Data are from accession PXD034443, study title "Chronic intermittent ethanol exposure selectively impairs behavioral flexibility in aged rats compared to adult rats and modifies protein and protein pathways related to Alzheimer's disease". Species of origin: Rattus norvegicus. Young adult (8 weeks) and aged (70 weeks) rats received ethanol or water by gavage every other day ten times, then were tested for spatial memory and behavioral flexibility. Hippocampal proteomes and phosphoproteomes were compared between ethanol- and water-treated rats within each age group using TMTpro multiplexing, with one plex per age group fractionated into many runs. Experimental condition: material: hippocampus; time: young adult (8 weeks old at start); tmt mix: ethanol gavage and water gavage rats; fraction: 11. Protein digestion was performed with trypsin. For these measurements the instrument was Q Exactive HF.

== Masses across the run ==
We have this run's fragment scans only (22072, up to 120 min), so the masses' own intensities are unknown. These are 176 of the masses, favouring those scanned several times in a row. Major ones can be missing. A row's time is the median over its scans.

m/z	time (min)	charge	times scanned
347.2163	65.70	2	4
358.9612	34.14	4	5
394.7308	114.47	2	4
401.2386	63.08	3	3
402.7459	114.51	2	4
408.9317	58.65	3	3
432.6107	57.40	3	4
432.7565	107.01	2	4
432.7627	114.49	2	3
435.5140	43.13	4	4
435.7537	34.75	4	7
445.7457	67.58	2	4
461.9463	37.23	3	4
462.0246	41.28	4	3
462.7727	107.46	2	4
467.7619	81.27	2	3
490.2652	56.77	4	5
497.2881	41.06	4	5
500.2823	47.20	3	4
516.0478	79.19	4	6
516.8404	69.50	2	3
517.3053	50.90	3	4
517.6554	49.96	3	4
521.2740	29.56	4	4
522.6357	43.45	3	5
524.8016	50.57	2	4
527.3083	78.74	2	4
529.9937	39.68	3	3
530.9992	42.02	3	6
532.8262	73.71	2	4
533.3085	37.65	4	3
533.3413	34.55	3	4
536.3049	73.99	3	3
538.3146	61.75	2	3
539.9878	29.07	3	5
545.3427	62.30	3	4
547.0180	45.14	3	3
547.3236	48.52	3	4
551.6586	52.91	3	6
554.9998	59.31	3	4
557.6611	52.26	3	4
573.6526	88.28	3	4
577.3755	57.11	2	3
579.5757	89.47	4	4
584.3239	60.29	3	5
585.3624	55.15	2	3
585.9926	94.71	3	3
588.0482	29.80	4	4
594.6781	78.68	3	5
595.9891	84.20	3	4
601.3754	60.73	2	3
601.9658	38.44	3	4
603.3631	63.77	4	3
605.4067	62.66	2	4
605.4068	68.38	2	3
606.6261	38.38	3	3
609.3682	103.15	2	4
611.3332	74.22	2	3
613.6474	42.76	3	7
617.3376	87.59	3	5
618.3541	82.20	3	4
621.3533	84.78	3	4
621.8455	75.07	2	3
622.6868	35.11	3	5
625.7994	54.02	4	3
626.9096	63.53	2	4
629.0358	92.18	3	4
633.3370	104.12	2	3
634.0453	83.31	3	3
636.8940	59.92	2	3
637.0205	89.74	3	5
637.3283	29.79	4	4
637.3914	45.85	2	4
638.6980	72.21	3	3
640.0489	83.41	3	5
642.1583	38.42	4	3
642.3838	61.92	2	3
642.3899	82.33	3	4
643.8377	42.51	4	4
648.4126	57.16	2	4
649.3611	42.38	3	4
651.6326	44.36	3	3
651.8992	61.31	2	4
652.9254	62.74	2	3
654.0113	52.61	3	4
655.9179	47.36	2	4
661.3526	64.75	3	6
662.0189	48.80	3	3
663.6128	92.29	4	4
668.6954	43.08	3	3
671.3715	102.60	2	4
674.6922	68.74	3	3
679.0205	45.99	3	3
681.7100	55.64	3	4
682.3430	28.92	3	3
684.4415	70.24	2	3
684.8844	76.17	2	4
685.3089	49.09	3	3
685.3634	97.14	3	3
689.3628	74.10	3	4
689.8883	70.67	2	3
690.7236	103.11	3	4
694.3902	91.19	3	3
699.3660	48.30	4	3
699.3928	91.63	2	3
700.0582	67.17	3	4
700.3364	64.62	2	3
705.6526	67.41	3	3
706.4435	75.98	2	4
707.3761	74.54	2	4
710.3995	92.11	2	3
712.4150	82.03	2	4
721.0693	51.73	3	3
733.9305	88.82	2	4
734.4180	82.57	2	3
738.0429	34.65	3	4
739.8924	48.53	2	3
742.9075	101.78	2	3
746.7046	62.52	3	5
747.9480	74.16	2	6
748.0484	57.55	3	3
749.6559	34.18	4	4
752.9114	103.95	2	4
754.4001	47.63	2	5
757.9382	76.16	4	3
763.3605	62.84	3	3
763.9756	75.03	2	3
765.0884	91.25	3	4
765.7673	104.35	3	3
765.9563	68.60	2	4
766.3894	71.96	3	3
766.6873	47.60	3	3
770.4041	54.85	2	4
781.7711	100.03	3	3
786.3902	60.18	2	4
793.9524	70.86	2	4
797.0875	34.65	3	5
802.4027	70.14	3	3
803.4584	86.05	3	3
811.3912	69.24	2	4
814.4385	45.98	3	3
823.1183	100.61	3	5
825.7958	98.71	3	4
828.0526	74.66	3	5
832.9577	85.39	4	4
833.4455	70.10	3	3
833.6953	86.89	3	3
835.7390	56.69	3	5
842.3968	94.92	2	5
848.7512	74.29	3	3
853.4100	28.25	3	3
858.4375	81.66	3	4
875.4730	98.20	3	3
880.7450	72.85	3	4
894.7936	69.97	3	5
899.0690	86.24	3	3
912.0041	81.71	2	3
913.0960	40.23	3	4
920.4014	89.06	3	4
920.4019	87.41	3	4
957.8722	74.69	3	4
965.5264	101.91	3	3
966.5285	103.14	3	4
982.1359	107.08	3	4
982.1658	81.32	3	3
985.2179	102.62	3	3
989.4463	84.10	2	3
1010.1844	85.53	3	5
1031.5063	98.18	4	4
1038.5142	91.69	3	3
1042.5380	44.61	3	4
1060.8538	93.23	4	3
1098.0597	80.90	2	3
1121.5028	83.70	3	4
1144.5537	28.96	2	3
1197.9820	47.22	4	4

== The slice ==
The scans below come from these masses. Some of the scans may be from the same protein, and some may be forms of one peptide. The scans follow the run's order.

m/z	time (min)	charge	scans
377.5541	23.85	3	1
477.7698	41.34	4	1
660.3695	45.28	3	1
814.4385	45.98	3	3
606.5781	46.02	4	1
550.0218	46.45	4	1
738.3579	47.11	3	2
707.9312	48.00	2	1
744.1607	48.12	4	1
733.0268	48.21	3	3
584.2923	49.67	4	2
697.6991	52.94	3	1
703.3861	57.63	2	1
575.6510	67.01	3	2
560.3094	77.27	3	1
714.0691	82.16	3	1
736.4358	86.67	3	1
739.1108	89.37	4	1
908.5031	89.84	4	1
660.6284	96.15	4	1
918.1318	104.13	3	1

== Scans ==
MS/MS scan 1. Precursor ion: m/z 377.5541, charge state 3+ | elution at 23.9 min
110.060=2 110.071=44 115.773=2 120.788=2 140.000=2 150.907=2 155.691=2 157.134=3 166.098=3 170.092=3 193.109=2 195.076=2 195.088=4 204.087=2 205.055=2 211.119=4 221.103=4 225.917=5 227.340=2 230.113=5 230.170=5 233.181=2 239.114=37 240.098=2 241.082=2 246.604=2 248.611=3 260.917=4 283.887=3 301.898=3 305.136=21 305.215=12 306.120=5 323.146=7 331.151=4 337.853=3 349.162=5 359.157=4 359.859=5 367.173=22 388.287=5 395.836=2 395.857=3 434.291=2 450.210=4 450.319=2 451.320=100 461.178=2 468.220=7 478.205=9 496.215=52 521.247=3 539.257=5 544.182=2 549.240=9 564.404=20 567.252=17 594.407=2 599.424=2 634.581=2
Top candidate: HTQEALK(tmtpro)
Confidence: firm, 98%
Other contenders: none
Peak assignments: 110.071 -> Imm-H; 211.119 -> a2; 221.103 -> b2-H2O; 230.113 -> internal TQ; 239.114 -> b2; 240.098 -> b4-NH3 2+; 248.611 -> b4 2+; 305.215 -> tag ion; 349.162 -> b3-H2O; 359.157 -> internal TQE; 367.173 -> b3; 434.291 -> y1-NH3; 451.320 -> y1; 468.220 -> a4; 478.205 -> b4-H2O; 496.215 -> b4; 539.257 -> a5; 549.240 -> b5-H2O; 564.404 -> y2; 567.252 -> b5

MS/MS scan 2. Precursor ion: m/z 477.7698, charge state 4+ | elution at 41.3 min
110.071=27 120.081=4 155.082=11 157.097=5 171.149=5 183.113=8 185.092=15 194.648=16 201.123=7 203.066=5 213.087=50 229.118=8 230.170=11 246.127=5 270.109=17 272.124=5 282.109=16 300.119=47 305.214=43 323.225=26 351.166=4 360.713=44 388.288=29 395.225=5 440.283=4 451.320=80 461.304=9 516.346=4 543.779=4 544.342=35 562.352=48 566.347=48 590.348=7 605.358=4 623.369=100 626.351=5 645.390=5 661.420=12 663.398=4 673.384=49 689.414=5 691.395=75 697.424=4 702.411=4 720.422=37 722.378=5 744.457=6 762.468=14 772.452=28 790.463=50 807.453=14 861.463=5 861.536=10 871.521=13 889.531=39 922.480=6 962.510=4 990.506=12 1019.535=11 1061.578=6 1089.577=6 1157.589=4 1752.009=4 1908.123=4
Top candidate: EK(tmtpro)EVVPDSPGDK(tmtpro)
Confidence: firm, 99%
Other contenders: none
Peak assignments: 155.082 -> internal PG; 157.097 -> internal SP-CO; 185.092 -> internal SP; 201.123 -> internal EV-CO; 203.066 -> internal DS; 213.087 -> internal PD; 229.118 -> internal EV; 270.109 -> internal PGD; 282.109 -> internal PDS-H2O; 300.119 -> internal PDS; 305.214 -> tag ion; 360.713 -> y4 2+; 395.225 -> y5-H2O 2+; 451.320 -> y1; 544.342 -> b2-H2O; 562.352 -> b2; 566.347 -> y2; 605.358 -> y3-H2O; 623.369 -> y3; 661.420 -> internal K(tmtpro)EV; 663.398 -> a3; 673.384 -> b3-H2O; 691.395 -> b3; 702.411 -> y4-H2O; 720.422 -> y4; 762.468 -> a4; 772.452 -> b4-H2O; 790.463 -> b4; 807.453 -> y5; 861.536 -> a5; 871.521 -> b5-H2O; 889.531 -> b5; 922.480 -> y6; 1019.535 -> y7

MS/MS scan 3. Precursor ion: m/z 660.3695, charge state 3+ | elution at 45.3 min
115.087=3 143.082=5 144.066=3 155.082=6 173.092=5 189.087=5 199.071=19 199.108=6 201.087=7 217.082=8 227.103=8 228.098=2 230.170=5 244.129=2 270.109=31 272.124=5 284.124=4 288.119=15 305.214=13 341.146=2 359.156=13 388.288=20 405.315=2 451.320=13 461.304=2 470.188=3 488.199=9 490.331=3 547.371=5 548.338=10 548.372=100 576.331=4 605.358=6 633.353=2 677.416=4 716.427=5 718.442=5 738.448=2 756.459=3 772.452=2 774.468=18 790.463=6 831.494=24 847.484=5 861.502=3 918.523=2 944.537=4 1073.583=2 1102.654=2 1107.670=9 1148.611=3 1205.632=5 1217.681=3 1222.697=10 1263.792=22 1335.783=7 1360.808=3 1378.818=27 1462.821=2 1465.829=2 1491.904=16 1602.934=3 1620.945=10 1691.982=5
Top candidate: DTAAELDK(tmtpro)GPEPK(tmtpro)
Confidence: firm, 99%
Other contenders: none
Peak assignments: 115.087 -> internal AA-CO; 143.082 -> internal AA; 155.082 -> internal GP; 173.092 -> internal TA; 189.087 -> a2; 199.071 -> b2-H2O; 199.108 -> internal PE-CO; 201.087 -> internal AE; 217.082 -> b2; 227.103 -> internal PE; 244.129 -> internal TAA; 270.109 -> b3-H2O; 272.124 -> internal AAE; 284.124 -> internal GPE; 288.119 -> b3; 305.214 -> tag ion; 341.146 -> b4-H2O; 359.156 -> b4; 451.320 -> y1; 470.188 -> b5-H2O; 488.199 -> b5; 490.331 -> internal K(tmtpro)G; 548.338 -> internal DK(tmtpro); 548.372 -> y2; 605.358 -> internal DK(tmtpro)G; 677.416 -> y3; 716.427 -> internal K(tmtpro)GPE; 718.442 -> internal LDK(tmtpro)G; 756.459 -> y4-H2O; 774.468 -> y4; 790.463 -> internal ELDK(tmtpro); 831.494 -> y5; 1148.611 -> b8; 1205.632 -> b9; 1263.792 -> y6; 1360.808 -> y7-H2O; 1378.818 -> y7; 1491.904 -> y8; 1602.934 -> y9-H2O; 1620.945 -> y9; 1691.982 -> y10

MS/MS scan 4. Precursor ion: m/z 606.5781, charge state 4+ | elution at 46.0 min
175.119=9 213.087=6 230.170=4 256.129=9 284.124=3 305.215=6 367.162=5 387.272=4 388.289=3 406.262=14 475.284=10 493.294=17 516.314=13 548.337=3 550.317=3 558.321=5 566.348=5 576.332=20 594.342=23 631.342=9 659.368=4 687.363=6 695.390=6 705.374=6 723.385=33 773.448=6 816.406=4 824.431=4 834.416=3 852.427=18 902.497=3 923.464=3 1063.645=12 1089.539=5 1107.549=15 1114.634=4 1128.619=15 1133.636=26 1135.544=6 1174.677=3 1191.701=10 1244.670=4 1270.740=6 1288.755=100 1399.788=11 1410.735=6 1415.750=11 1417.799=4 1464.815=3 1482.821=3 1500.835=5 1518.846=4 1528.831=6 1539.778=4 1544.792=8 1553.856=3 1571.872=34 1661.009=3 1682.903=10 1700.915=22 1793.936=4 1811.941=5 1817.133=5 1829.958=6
Top candidate: (tmtpro)-TSTEEAT(-h2o)EPQK(tmtpro)DEVLR
Confidence: fair, 75%
Other contenders: (tmtpro)-TSTEEATE(-h2o)PQK(tmtpro)DEVLR (speculative, 10%)
Positional isomers that this scan does not fully resolve.
Peak assignments (first sequence): 175.119 -> y1; 213.087 -> internal T(-h2o)E; 284.124 -> internal EAT(-h2o); 305.215 -> tag ion; 387.272 -> y3; 406.262 -> b1; 475.284 -> b2-H2O; 493.294 -> b2; 516.314 -> y4; 548.337 -> internal K(tmtpro)D; 566.348 -> a3; 576.332 -> b3-H2O; 594.342 -> b3; 631.342 -> y5; 695.390 -> a4; 705.374 -> b4-H2O; 723.385 -> b4; 773.448 -> internal PQK(tmtpro)D; 824.431 -> a5; 834.416 -> b5-H2O; 852.427 -> b5; 923.464 -> b6; 1063.645 -> y6; 1107.549 -> a8; 1135.544 -> b8; 1174.677 -> y7-NH3; 1191.701 -> y7; 1270.740 -> y8-H2O; 1288.755 -> y8; 1399.788 -> y9-H2O; 1417.799 -> y9; 1482.821 -> y10-H2O; 1500.835 -> y10; 1553.856 -> y11-H2O; 1571.872 -> y11; 1682.903 -> y12-H2O; 1700.915 -> y12; 1811.941 -> y13-H2O; 1829.958 -> y13

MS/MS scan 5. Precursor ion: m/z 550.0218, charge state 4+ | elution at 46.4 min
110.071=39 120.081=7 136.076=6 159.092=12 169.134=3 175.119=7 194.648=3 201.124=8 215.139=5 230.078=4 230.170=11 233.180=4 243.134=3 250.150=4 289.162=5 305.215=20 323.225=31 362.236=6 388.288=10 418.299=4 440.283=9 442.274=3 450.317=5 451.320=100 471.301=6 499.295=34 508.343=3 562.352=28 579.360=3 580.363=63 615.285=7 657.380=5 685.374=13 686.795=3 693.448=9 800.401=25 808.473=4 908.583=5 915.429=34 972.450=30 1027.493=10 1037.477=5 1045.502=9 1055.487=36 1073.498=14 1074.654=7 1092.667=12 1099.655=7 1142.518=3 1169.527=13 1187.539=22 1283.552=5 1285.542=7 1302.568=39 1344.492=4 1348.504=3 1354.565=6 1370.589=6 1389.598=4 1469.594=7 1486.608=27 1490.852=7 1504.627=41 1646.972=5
Top candidate: (tmtpro)-GHWDDGTNDSDLEK(tmtpro)
Confidence: firm, 99%
Other contenders: none
Peak assignments: 110.071 -> Imm-H; 159.092 -> Imm-W; 215.139 -> internal LE-CO; 230.078 -> internal ND; 243.134 -> internal LE; 250.150 -> b2 2+; 305.215 -> tag ion; 362.236 -> b1; 451.320 -> y1; 471.301 -> a2; 499.295 -> b2; 562.352 -> y2-H2O; 580.363 -> y2; 657.380 -> a3; 685.374 -> b3; 686.795 -> b10-NH3 2+; 693.448 -> y3; 800.401 -> b4; 808.473 -> y4; 915.429 -> b5; 972.450 -> b6; 1045.502 -> a7; 1055.487 -> b7-H2O; 1073.498 -> b7; 1169.527 -> b8-H2O; 1187.539 -> b8; 1285.542 -> b9-NH3; 1302.568 -> b9; 1389.598 -> b10; 1486.608 -> b11-H2O; 1504.627 -> b11

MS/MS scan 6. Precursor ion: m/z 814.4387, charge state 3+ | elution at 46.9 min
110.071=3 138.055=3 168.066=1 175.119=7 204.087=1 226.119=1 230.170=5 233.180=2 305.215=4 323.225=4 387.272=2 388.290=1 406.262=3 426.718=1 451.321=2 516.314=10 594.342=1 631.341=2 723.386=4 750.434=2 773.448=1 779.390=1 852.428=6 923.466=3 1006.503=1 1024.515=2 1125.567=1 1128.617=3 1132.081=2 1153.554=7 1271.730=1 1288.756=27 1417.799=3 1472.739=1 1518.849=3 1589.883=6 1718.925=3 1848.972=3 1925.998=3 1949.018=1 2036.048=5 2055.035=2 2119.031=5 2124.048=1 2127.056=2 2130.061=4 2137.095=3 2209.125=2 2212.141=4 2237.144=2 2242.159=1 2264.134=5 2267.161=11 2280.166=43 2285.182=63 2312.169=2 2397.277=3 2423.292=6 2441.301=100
Top candidate: (tmtpro)-TSTEEATEPQK(tmtpro)DEVLR
Confidence: firm, 99%
Other contenders: none
Peak assignments: 175.119 -> y1; 305.215 -> tag ion; 387.272 -> y3; 406.262 -> b1; 516.314 -> y4; 594.342 -> b3; 631.341 -> y5; 723.386 -> b4; 773.448 -> internal PQK(tmtpro)D; 852.428 -> b5; 923.466 -> b6; 1006.503 -> b7-H2O; 1024.515 -> b7; 1125.567 -> a8; 1153.554 -> b8; 1271.730 -> y8-NH3; 1288.756 -> y8; 1417.799 -> y9; 1518.849 -> y10; 1589.883 -> y11; 1718.925 -> y12; 1925.998 -> b12; 1949.018 -> y14; 2036.048 -> y15; 2055.035 -> b13; 2137.095 -> b14-NH3; 2441.301 -> p

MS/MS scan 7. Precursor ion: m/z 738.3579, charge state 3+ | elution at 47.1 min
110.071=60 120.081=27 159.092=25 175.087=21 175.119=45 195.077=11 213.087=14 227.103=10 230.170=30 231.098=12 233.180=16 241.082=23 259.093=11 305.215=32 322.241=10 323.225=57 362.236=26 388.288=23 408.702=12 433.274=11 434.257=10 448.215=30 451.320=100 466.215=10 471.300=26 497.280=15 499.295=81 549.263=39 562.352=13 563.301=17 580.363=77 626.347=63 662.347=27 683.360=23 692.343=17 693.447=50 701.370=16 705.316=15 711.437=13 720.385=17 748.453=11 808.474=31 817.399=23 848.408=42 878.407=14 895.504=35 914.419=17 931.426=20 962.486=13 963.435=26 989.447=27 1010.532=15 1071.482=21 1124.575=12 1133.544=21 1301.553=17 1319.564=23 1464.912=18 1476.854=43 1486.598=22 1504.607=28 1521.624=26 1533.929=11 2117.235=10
Relative to scan 5, the neutral mass is about 15.99 Da heavier. Recurring here: that scan's b1, b2, y1, y2, y3 and y4. Moved by the same mass: scan 5's b3 to 701.370, b5 to 931.426.
Top candidate: (tmtpro)-GHW(ox)DDGTNDSDLEK(tmtpro)
Confidence: good, 90%
Other contenders: none
Peak assignments: 110.071 -> Imm-H; 159.092 -> Imm-W; 305.215 -> tag ion; 362.236 -> b1; 408.702 -> b4 2+; 451.320 -> y1; 466.215 -> b5 2+; 471.300 -> a2; 499.295 -> b2; 562.352 -> y2-H2O; 580.363 -> y2; 683.360 -> b3-H2O; 693.447 -> y3; 701.370 -> b3; 808.474 -> y4; 895.504 -> y5; 931.426 -> b5; 1010.532 -> y6; 1071.482 -> b7-H2O; 1124.575 -> y7

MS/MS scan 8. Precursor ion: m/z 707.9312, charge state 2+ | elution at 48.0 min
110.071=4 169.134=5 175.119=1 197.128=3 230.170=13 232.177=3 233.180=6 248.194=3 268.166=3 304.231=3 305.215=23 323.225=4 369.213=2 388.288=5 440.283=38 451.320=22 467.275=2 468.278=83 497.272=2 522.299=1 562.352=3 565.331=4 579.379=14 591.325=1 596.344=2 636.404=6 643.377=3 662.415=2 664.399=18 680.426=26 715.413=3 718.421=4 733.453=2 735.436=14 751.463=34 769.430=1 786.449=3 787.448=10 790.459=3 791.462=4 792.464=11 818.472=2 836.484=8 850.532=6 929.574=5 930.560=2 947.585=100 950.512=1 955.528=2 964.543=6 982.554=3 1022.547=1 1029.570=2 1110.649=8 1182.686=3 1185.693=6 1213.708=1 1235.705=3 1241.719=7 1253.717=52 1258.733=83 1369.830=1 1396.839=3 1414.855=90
Top candidate: (tmtpro)-YPVATQK(tmtpro)
Confidence: firm, 99%
Other contenders: none
Peak assignments: 169.134 -> internal PV-CO; 197.128 -> internal PV; 268.166 -> internal PVA; 305.215 -> tag ion; 369.213 -> internal PVAT; 440.283 -> a1; 451.320 -> y1; 468.278 -> b1; 497.272 -> internal PVATQ; 562.352 -> y2-NH3; 565.331 -> b2; 579.379 -> y2; 636.404 -> a3; 662.415 -> y3-H2O; 664.399 -> b3; 680.426 -> y3; 733.453 -> y4-H2O; 735.436 -> b4; 751.463 -> y4; 818.472 -> b5-H2O; 836.484 -> b5; 850.532 -> y5; 929.574 -> y6-H2O; 930.560 -> y6-NH3; 947.585 -> y6; 964.543 -> b6; 1414.855 -> p

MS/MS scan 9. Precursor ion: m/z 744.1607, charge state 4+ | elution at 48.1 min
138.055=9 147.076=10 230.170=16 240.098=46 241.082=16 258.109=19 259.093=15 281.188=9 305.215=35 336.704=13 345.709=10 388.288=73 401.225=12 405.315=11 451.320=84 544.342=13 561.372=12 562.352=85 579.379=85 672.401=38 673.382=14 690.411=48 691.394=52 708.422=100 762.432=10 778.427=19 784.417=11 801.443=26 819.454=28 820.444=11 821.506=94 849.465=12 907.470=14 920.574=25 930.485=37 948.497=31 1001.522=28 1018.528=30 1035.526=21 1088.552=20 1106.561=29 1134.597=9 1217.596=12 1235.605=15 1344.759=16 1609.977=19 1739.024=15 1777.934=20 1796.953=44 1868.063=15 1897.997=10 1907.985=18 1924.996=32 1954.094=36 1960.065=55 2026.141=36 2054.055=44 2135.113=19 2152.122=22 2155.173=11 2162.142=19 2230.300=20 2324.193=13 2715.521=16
Top candidate: EQK(tmtpro)EEASEEK(tmtpro)EQVLEQK(tmtpro)
Confidence: firm, 99%
Other contenders: none
Peak assignments: 240.098 -> b2-H2O; 241.082 -> b2-NH3; 258.109 -> b2; 259.093 -> internal EE; 305.215 -> tag ion; 336.704 -> b3-H2O 2+; 345.709 -> b3 2+; 401.225 -> b4-H2O 2+; 451.320 -> y1; 561.372 -> y2-H2O; 562.352 -> y2-NH3; 579.379 -> y2; 672.401 -> b3-H2O; 673.382 -> b3-NH3; 690.411 -> b3; 691.394 -> y3-NH3; 708.422 -> y3; 762.432 -> internal K(tmtpro)EEA; 778.427 -> internal SEEK(tmtpro); 801.443 -> b4-H2O; 819.454 -> b4; 820.444 -> internal EEK(tmtpro)E; 821.506 -> y4; 920.574 -> y5; 930.485 -> b5-H2O; 948.497 -> b5; 1001.522 -> b6-H2O; 1018.528 -> b12-H2O 2+; 1088.552 -> b7-H2O; 1106.561 -> b7; 1217.596 -> b8-H2O; 1235.605 -> b8; 1609.977 -> y8; 1739.024 -> y9; 1796.953 -> b10; 1868.063 -> y10; 1907.985 -> b11-H2O; 2026.141 -> y12; 2054.055 -> b12; 2135.113 -> b13-H2O; 2155.173 -> y13

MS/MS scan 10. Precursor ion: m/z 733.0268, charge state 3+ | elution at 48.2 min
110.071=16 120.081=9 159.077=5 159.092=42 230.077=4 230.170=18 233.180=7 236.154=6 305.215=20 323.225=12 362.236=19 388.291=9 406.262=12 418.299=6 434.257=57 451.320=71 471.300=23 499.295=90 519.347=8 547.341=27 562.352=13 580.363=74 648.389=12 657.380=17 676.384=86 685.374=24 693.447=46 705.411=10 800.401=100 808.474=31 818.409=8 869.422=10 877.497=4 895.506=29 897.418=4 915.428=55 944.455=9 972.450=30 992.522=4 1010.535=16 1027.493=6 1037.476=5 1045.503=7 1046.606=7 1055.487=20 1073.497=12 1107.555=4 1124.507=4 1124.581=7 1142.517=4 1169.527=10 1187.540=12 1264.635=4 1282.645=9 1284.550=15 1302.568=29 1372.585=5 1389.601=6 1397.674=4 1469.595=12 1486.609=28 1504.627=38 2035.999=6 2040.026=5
The same neutral mass as scan 5, in a different charge state, but 2 min later. The peaks in common include that scan's b8, b9, b10, b11, y1, y2, y3 and y4.
Top candidate: (tmtpro)-GHWDDGTNDSDLEK(tmtpro)
Confidence: firm, 99%
Other contenders: none
Peak assignments: 110.071 -> Imm-H; 159.077 -> internal GT; 159.092 -> Imm-W; 230.077 -> internal ND; 305.215 -> tag ion; 362.236 -> b1; 451.320 -> y1; 471.300 -> a2; 499.295 -> b2; 562.352 -> y2-H2O; 580.363 -> y2; 657.380 -> a3; 685.374 -> b3; 693.447 -> y3; 800.401 -> b4; 808.474 -> y4; 877.497 -> y5-H2O; 895.506 -> y5; 897.418 -> b5-H2O; 915.428 -> b5; 944.455 -> a6; 972.450 -> b6; 992.522 -> y6-H2O; 1010.535 -> y6; 1045.503 -> a7; 1055.487 -> b7-H2O; 1073.497 -> b7; 1107.555 -> y7-NH3; 1124.581 -> y7; 1169.527 -> b8-H2O; 1187.540 -> b8; 1264.635 -> y9-H2O; 1282.645 -> y9; 1284.550 -> b9-H2O; 1302.568 -> b9; 1372.585 -> b10-NH3; 1389.601 -> b10; 1397.674 -> y10; 1486.609 -> b11-H2O; 1504.627 -> b11

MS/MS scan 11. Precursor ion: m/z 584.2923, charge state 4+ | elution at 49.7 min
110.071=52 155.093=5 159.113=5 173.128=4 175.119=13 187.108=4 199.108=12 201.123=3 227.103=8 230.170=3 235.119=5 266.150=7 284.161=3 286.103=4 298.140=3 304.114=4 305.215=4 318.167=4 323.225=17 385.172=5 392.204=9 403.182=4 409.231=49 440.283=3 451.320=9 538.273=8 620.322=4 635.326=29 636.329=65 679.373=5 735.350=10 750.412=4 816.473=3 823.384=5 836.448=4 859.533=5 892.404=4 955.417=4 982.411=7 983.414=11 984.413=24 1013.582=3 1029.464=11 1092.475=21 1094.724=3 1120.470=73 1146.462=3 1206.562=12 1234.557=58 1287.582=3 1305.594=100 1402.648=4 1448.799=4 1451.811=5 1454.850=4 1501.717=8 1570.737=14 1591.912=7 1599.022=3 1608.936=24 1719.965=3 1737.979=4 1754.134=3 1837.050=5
Top candidate: (tmtpro)-AEDDSC(cam)HLAPVSIPEPHR
Confidence: good, 90%
Other contenders: none
Peak assignments: 110.071 -> Imm-H; 175.119 -> y1; 266.150 -> internal PVS-H2O; 284.161 -> internal PVS; 305.215 -> tag ion; 318.167 -> y5 2+; 392.204 -> y3-NH3; 409.231 -> y3; 538.273 -> y4; 620.322 -> b3; 635.326 -> y5; 735.350 -> b4; 982.411 -> b6

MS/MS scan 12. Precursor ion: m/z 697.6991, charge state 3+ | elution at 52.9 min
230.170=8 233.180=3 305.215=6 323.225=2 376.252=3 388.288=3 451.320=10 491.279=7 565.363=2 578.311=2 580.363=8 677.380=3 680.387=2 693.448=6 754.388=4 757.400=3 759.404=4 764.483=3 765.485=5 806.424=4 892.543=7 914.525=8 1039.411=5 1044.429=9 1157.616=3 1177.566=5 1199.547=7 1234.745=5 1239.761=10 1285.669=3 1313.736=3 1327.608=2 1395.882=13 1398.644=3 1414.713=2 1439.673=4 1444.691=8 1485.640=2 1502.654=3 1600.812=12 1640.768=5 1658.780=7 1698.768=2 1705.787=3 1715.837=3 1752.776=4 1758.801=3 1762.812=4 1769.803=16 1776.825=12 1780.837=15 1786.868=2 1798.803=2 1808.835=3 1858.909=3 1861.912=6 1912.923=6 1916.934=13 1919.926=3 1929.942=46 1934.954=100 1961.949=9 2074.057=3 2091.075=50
Top candidate: (tmtpro)-ADSVEQQDGAALEK(tmtpro), carrying a sodium ion in place of a proton (+21.982 Da) at an undetermined site
Confidence: good, 90%
Other contenders: none
Peak assignments: 305.215 -> tag ion; 376.252 -> b1; 451.320 -> y1; 491.279 -> b2; 578.311 -> b3; 580.363 -> y2; 677.380 -> b4; 693.448 -> y3; 757.400 -> y11 2+; 764.483 -> y4; 806.424 -> b5; 892.543 -> y6; 1157.616 -> y8; 1199.547 -> b8; 1285.669 -> y9; 1327.608 -> b10; 1398.644 -> b11; 1414.713 -> y10; 1600.812 -> y12; 1640.768 -> b13; 1715.837 -> y13; 2091.075 -> p

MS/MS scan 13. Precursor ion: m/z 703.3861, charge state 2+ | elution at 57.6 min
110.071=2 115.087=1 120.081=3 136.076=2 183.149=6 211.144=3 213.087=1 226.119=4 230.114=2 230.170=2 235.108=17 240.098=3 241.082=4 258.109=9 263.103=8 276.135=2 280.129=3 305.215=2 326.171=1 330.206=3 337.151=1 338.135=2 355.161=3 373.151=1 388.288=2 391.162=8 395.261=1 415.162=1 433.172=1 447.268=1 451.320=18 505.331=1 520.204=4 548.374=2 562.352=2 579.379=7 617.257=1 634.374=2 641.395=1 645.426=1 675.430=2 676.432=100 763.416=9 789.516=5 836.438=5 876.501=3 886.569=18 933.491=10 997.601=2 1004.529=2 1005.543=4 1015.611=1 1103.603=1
Top candidate: DFQEPLPQK(tmtpro)
Confidence: firm, 99%
Other contenders: none
Peak assignments: 120.081 -> Imm-F; 183.149 -> internal PL-CO; 211.144 -> internal PL; 226.119 -> internal PQ; 230.114 -> internal QE-CO; 235.108 -> a2; 240.098 -> internal QE-H2O; 258.109 -> internal QE; 263.103 -> b2; 276.135 -> internal FQ; 305.215 -> tag ion; 337.151 -> internal QEP-H2O; 355.161 -> internal QEP; 373.151 -> b3-H2O; 391.162 -> b3; 395.261 -> y4 2+; 451.320 -> y1; 520.204 -> b4; 562.352 -> y2-NH3; 579.379 -> y2; 617.257 -> b5; 676.432 -> y3; 789.516 -> y4; 886.569 -> y5; 997.601 -> y6-H2O; 1015.611 -> y6

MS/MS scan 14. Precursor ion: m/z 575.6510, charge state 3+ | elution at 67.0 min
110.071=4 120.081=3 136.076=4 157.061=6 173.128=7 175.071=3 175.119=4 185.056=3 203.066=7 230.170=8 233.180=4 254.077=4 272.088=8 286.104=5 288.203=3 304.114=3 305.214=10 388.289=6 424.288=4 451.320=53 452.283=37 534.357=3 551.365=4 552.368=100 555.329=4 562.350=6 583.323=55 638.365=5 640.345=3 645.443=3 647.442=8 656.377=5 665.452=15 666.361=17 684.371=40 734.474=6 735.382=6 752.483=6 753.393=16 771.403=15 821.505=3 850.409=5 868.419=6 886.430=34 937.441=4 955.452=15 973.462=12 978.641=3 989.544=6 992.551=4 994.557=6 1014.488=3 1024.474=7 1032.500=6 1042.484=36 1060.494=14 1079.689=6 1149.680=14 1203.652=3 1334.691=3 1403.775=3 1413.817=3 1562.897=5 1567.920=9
Top candidate: (tmtpro)-FMTSDSSLTK(tmtpro)
Confidence: firm, 99%
Other contenders: none
Peak assignments: 120.081 -> Imm-F; 157.061 -> internal SS-H2O; 175.071 -> internal SS; 185.056 -> internal SD-H2O; 203.066 -> internal SD; 286.104 -> internal TSD-H2O; 304.114 -> internal TSD; 305.214 -> tag ion; 424.288 -> a1; 451.320 -> y1; 452.283 -> b1; 534.357 -> y2-H2O; 552.368 -> y2; 555.329 -> a2; 583.323 -> b2; 647.442 -> y3-H2O; 656.377 -> a3; 665.452 -> y3; 666.361 -> b3-H2O; 684.371 -> b3; 734.474 -> y4-H2O; 752.483 -> y4; 753.393 -> b4-H2O; 771.403 -> b4; 821.505 -> y5-H2O; 868.419 -> b5-H2O; 886.430 -> b5; 955.452 -> b6-H2O; 973.462 -> b6; 1032.500 -> a7; 1042.484 -> b7-H2O; 1060.494 -> b7

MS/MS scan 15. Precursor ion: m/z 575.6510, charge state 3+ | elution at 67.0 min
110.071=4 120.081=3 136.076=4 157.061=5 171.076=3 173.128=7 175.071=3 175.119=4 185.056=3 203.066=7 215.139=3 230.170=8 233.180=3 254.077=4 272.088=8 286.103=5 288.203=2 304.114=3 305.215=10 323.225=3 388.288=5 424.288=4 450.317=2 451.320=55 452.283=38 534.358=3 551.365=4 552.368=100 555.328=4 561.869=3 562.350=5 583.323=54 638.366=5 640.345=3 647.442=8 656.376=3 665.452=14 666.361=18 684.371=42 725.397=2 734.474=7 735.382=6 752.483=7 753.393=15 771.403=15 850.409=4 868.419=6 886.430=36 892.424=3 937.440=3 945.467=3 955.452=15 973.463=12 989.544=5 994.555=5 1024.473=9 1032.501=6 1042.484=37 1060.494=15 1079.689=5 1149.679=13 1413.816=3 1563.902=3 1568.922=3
The same precursor as scan 14 and at about the same time. The peaks in common include that scan's b4, b5, b6, b7, y1, y2, y3 and y4.
Top candidate: (tmtpro)-FMTSDSSLTK(tmtpro)
Confidence: firm, 99%
Other contenders: none
Peak assignments: 120.081 -> Imm-F; 157.061 -> internal SS-H2O; 175.071 -> internal SS; 185.056 -> internal SD-H2O; 203.066 -> internal SD; 215.139 -> internal LT; 286.103 -> internal TSD-H2O; 304.114 -> internal TSD; 305.215 -> tag ion; 424.288 -> a1; 451.320 -> y1; 452.283 -> b1; 534.358 -> y2-H2O; 552.368 -> y2; 555.328 -> a2; 583.323 -> b2; 647.442 -> y3-H2O; 656.376 -> a3; 665.452 -> y3; 666.361 -> b3-H2O; 684.371 -> b3; 734.474 -> y4-H2O; 752.483 -> y4; 753.393 -> b4-H2O; 771.403 -> b4; 868.419 -> b5-H2O; 886.430 -> b5; 945.467 -> a6; 955.452 -> b6-H2O; 973.463 -> b6; 1032.501 -> a7; 1042.484 -> b7-H2O; 1060.494 -> b7

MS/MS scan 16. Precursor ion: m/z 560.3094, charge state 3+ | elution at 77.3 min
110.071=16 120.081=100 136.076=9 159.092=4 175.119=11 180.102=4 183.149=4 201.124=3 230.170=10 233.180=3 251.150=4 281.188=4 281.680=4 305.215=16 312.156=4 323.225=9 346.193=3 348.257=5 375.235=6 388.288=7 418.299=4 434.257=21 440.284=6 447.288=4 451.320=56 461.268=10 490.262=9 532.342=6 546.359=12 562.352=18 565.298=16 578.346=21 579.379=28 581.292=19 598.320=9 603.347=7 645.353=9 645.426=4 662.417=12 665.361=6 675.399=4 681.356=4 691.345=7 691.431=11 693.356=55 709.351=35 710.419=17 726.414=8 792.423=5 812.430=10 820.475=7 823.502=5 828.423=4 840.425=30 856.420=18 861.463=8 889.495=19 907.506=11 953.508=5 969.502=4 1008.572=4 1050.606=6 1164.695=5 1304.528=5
Top candidate: (tmtpro)-EM(ox)QFLMQK(tmtpro)
Confidence: good, 95%
Other contenders: none
Peak assignments: 120.081 -> Imm-F; 281.680 -> y2-NH3 2+; 305.215 -> tag ion; 434.257 -> b1; 451.320 -> y1; 562.352 -> y2-NH3; 579.379 -> y2; 581.292 -> b2; 645.353 -> b3-CH4SO; 681.356 -> a3; 691.345 -> b3-H2O; 709.351 -> b3; 710.419 -> y3; 792.423 -> b4-CH4SO; 823.502 -> y4; 828.423 -> a4; 856.420 -> b4; 969.502 -> b5

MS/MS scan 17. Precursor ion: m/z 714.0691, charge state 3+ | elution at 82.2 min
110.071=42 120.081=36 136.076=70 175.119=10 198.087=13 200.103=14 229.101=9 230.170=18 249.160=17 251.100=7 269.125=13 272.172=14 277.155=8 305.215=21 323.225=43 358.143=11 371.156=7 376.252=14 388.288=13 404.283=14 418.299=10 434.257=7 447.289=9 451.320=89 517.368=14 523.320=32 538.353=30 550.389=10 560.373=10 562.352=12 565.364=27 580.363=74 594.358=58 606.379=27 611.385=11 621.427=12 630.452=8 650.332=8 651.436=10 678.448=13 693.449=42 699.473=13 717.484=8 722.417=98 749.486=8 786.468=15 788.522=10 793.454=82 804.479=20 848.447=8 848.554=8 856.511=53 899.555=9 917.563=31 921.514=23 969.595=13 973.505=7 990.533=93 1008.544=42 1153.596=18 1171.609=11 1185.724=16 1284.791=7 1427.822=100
Top candidate: (tmtpro)-AFAQAQSYIYIEK(tmtpro)
Confidence: firm, 99%
Other contenders: none
Peak assignments: 120.081 -> Imm-F; 136.076 -> Imm-Y; 200.103 -> internal AQ; 249.160 -> internal YI-CO; 277.155 -> internal YI; 305.215 -> tag ion; 376.252 -> b1; 451.320 -> y1; 523.320 -> b2; 562.352 -> y2-H2O; 580.363 -> y2; 594.358 -> b3; 693.449 -> y3; 722.417 -> b4; 793.454 -> b5; 856.511 -> y4; 921.514 -> b6; 969.595 -> y5; 990.533 -> b7-H2O; 1008.544 -> b7; 1153.596 -> b8-H2O; 1171.609 -> b8

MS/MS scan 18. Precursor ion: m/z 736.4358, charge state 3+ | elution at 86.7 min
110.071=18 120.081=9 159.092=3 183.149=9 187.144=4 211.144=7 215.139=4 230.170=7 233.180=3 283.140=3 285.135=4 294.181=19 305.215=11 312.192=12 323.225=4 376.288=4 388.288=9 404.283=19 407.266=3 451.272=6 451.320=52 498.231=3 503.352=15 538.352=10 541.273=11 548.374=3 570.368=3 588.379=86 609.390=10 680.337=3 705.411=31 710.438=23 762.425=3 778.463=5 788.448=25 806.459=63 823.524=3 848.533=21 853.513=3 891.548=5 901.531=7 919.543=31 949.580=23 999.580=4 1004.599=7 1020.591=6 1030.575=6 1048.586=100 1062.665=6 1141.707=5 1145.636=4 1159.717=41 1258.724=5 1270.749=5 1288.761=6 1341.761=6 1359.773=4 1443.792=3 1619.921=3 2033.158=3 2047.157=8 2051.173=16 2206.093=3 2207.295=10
Top candidate: (tmtpro)-VVSN(deam)TIEPLTLFHK(tmtpro)
Confidence: good, 95%
Other contenders: none
Peak assignments: 110.071 -> Imm-H; 120.081 -> Imm-F; 183.149 -> internal PL-CO; 187.144 -> internal TI-CO; 211.144 -> internal PL; 215.139 -> internal TI; 285.135 -> internal FH; 294.181 -> internal PLT-H2O; 305.215 -> tag ion; 312.192 -> internal PLT; 376.288 -> a1; 404.283 -> b1; 451.320 -> y1; 503.352 -> b2; 570.368 -> y2-H2O; 588.379 -> y2; 705.411 -> b4; 778.463 -> a5; 788.448 -> b5-H2O; 806.459 -> b5; 848.533 -> y4; 891.548 -> a6; 901.531 -> b6-H2O; 919.543 -> b6; 949.580 -> y5; 1020.591 -> a7; 1030.575 -> b7-H2O; 1048.586 -> b7; 1062.665 -> y6; 1141.707 -> y7-H2O; 1145.636 -> b8; 1159.717 -> y7; 1258.724 -> b9; 1270.749 -> y8-H2O; 1288.761 -> y8; 1341.761 -> b10-H2O; 1359.773 -> b10; 1619.921 -> b12; 2207.295 -> p

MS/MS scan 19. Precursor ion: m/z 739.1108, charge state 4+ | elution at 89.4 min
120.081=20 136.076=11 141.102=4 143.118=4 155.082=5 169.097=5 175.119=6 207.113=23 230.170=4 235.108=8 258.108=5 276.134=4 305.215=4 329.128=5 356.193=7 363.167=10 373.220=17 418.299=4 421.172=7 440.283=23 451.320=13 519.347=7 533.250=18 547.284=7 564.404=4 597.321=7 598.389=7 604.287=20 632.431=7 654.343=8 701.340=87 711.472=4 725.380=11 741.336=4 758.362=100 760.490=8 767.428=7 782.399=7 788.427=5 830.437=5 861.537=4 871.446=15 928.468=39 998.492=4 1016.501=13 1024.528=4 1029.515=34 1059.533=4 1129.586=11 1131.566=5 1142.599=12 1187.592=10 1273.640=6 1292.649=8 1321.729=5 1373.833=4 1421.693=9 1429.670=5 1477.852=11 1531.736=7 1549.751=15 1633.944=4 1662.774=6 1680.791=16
Top candidate: (tmtpro)-SFQYADIYEQMMLTGLGPAC(cam)PTR
Confidence: firm, 99%
Other contenders: none
Peak assignments: 120.081 -> Imm-F; 136.076 -> Imm-Y; 141.102 -> internal PA-CO; 155.082 -> internal GP; 169.097 -> internal PA; 175.119 -> y1; 207.113 -> internal YA-CO; 235.108 -> internal YA; 258.108 -> internal EQ; 276.134 -> internal FQ; 305.215 -> tag ion; 329.128 -> internal PAC(cam); 356.193 -> y3-NH3; 363.167 -> internal QYA; 373.220 -> y3; 421.172 -> internal YEQ; 533.250 -> y4; 604.287 -> y5; 701.340 -> y6; 741.336 -> y7-NH3; 758.362 -> y7; 830.437 -> b4; 871.446 -> y8; 928.468 -> y9; 998.492 -> b6-H2O; 1016.501 -> b6; 1029.515 -> y10; 1129.586 -> b7; 1142.599 -> y11; 1273.640 -> y12; 1292.649 -> b8; 1421.693 -> b9; 1531.736 -> b10-H2O; 1549.751 -> b10; 1662.774 -> b11-H2O; 1680.791 -> b11

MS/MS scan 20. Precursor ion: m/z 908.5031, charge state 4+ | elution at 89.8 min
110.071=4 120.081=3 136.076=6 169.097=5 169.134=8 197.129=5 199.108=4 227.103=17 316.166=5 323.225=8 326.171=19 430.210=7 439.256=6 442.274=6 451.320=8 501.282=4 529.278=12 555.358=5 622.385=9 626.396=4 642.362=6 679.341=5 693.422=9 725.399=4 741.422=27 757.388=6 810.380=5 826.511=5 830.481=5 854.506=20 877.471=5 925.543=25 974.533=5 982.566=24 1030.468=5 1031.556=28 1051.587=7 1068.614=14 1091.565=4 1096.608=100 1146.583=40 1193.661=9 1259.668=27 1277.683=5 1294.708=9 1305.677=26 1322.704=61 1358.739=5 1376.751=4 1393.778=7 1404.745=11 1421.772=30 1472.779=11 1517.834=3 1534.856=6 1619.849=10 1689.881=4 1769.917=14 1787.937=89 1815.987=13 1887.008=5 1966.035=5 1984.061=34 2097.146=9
Top candidate: unidentified

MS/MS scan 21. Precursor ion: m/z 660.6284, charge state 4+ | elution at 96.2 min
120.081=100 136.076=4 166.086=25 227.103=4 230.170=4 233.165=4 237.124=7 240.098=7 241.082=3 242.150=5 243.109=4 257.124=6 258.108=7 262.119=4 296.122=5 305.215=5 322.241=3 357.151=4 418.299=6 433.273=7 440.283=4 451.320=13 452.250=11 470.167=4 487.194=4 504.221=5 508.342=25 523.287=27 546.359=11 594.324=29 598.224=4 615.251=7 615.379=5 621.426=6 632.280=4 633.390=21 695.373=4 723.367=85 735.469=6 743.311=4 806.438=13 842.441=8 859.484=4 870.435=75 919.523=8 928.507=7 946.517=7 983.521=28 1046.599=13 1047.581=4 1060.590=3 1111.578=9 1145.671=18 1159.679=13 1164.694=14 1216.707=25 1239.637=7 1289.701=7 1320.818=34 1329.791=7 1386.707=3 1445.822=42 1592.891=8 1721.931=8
Top candidate: (tmtpro)-QLSPESLGTLQFGELNLGK(tmtpro)
Confidence: firm, 99%
Other contenders: none
Peak assignments: 120.081 -> Imm-F; 305.215 -> tag ion; 433.273 -> b1; 451.320 -> y1; 508.342 -> y2; 546.359 -> b2; 615.379 -> b3-H2O; 621.426 -> y3; 633.390 -> b3; 735.469 -> y4; 859.484 -> b5; 928.507 -> b6-H2O; 946.517 -> b6; 1047.581 -> y17 2+

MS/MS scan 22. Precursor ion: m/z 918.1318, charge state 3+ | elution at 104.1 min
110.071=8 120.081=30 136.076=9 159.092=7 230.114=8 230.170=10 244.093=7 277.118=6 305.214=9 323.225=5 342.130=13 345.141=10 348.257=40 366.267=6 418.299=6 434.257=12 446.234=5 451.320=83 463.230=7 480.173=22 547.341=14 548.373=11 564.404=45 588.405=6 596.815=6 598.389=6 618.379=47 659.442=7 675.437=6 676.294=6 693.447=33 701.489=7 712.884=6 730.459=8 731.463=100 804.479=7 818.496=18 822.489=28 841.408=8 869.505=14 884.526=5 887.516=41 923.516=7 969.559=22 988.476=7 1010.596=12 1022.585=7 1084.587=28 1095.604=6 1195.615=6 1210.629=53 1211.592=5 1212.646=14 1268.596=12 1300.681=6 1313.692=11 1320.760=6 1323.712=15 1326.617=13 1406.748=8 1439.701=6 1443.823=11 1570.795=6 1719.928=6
Top candidate: (tmtpro)-ELALSS(ph)PEDLTQDFEELK(tmtpro)
Confidence: firm, 98%
Other contenders: none
Peak assignments: 120.081 -> Imm-F; 230.114 -> internal TQ; 244.093 -> internal QD; 277.118 -> internal FE; 305.214 -> tag ion; 342.130 -> internal PED; 345.141 -> internal TQD; 434.257 -> b1; 451.320 -> y1; 547.341 -> b2; 564.404 -> y2; 618.379 -> b3; 675.437 -> y3-H2O; 693.447 -> y3; 731.463 -> b4; 804.479 -> y4-H2O; 818.496 -> b5; 822.489 -> y4; 887.516 -> b6-H3PO4; 969.559 -> y5; 1084.587 -> y6; 1195.615 -> y7-NH3; 1211.592 -> b8; 1212.646 -> y7; 1313.692 -> y8; 1326.617 -> b9; 1439.701 -> b10

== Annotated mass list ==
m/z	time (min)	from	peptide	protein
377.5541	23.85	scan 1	HTQEALK(tmtpro)	Map1a
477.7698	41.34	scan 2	EK(tmtpro)EVVPDSPGDK(tmtpro)	Map1a
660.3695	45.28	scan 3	DTAAELDK(tmtpro)GPEPK(tmtpro)	Map1a
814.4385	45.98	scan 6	(tmtpro)-TSTEEATEPQK(tmtpro)DEVLR	Map1a
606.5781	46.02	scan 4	(tmtpro)-TSTEEAT(-h2o)EPQK(tmtpro)DEVLR (site uncertain)	Map1a
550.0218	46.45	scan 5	(tmtpro)-GHWDDGTNDSDLEK(tmtpro)	Map1a
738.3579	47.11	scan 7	(tmtpro)-GHW(ox)DDGTNDSDLEK(tmtpro)	Map1a
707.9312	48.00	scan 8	(tmtpro)-YPVATQK(tmtpro)	Map1a
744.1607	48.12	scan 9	EQK(tmtpro)EEASEEK(tmtpro)EQVLEQK(tmtpro)	Map1a
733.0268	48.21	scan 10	(tmtpro)-GHWDDGTNDSDLEK(tmtpro)	Map1a
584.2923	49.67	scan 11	(tmtpro)-AEDDSC(cam)HLAPVSIPEPHR	Map1a
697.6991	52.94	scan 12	(tmtpro)-ADSVEQQDGAALEK(tmtpro) with a sodium ion in place of a proton (+21.982 Da); the site is not settled	Map1a
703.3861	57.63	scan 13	DFQEPLPQK(tmtpro)	Map1a
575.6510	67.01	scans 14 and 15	(tmtpro)-FMTSDSSLTK(tmtpro)	Map1a
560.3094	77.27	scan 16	(tmtpro)-EM(ox)QFLMQK(tmtpro)	Map1a
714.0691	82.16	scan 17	(tmtpro)-AFAQAQSYIYIEK(tmtpro)	A1m
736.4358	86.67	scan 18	(tmtpro)-VVSN(deam)TIEPLTLFHK(tmtpro)	Map1a
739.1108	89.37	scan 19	(tmtpro)-SFQYADIYEQMMLTGLGPAC(cam)PTR	Map1a
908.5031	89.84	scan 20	unknown	-
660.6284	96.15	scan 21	(tmtpro)-QLSPESLGTLQFGELNLGK(tmtpro)	Map1a
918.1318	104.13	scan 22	(tmtpro)-ELALSS(ph)PEDLTQDFEELK(tmtpro)	Map1a

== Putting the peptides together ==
- Scans 1, 2, 3, 4, 5, 6, 7, 8, 9, 10, 11, 12, 13, 14, 15, 16, 18, 19, 21 and 22: 16 peptides of Microtubule-associated protein 1A (Map1a, P34926). These scans cover residues 179-192, 211-218, 291-297, 522-539, 591-602, 682-688, 1112-1127, 1204-1222, 1231-1248, 1291-1300, 1387-1399, 1498-1514, 1572-1585, 1723-1731, 1930-1952 and 2068-2081 of its 2774 residues.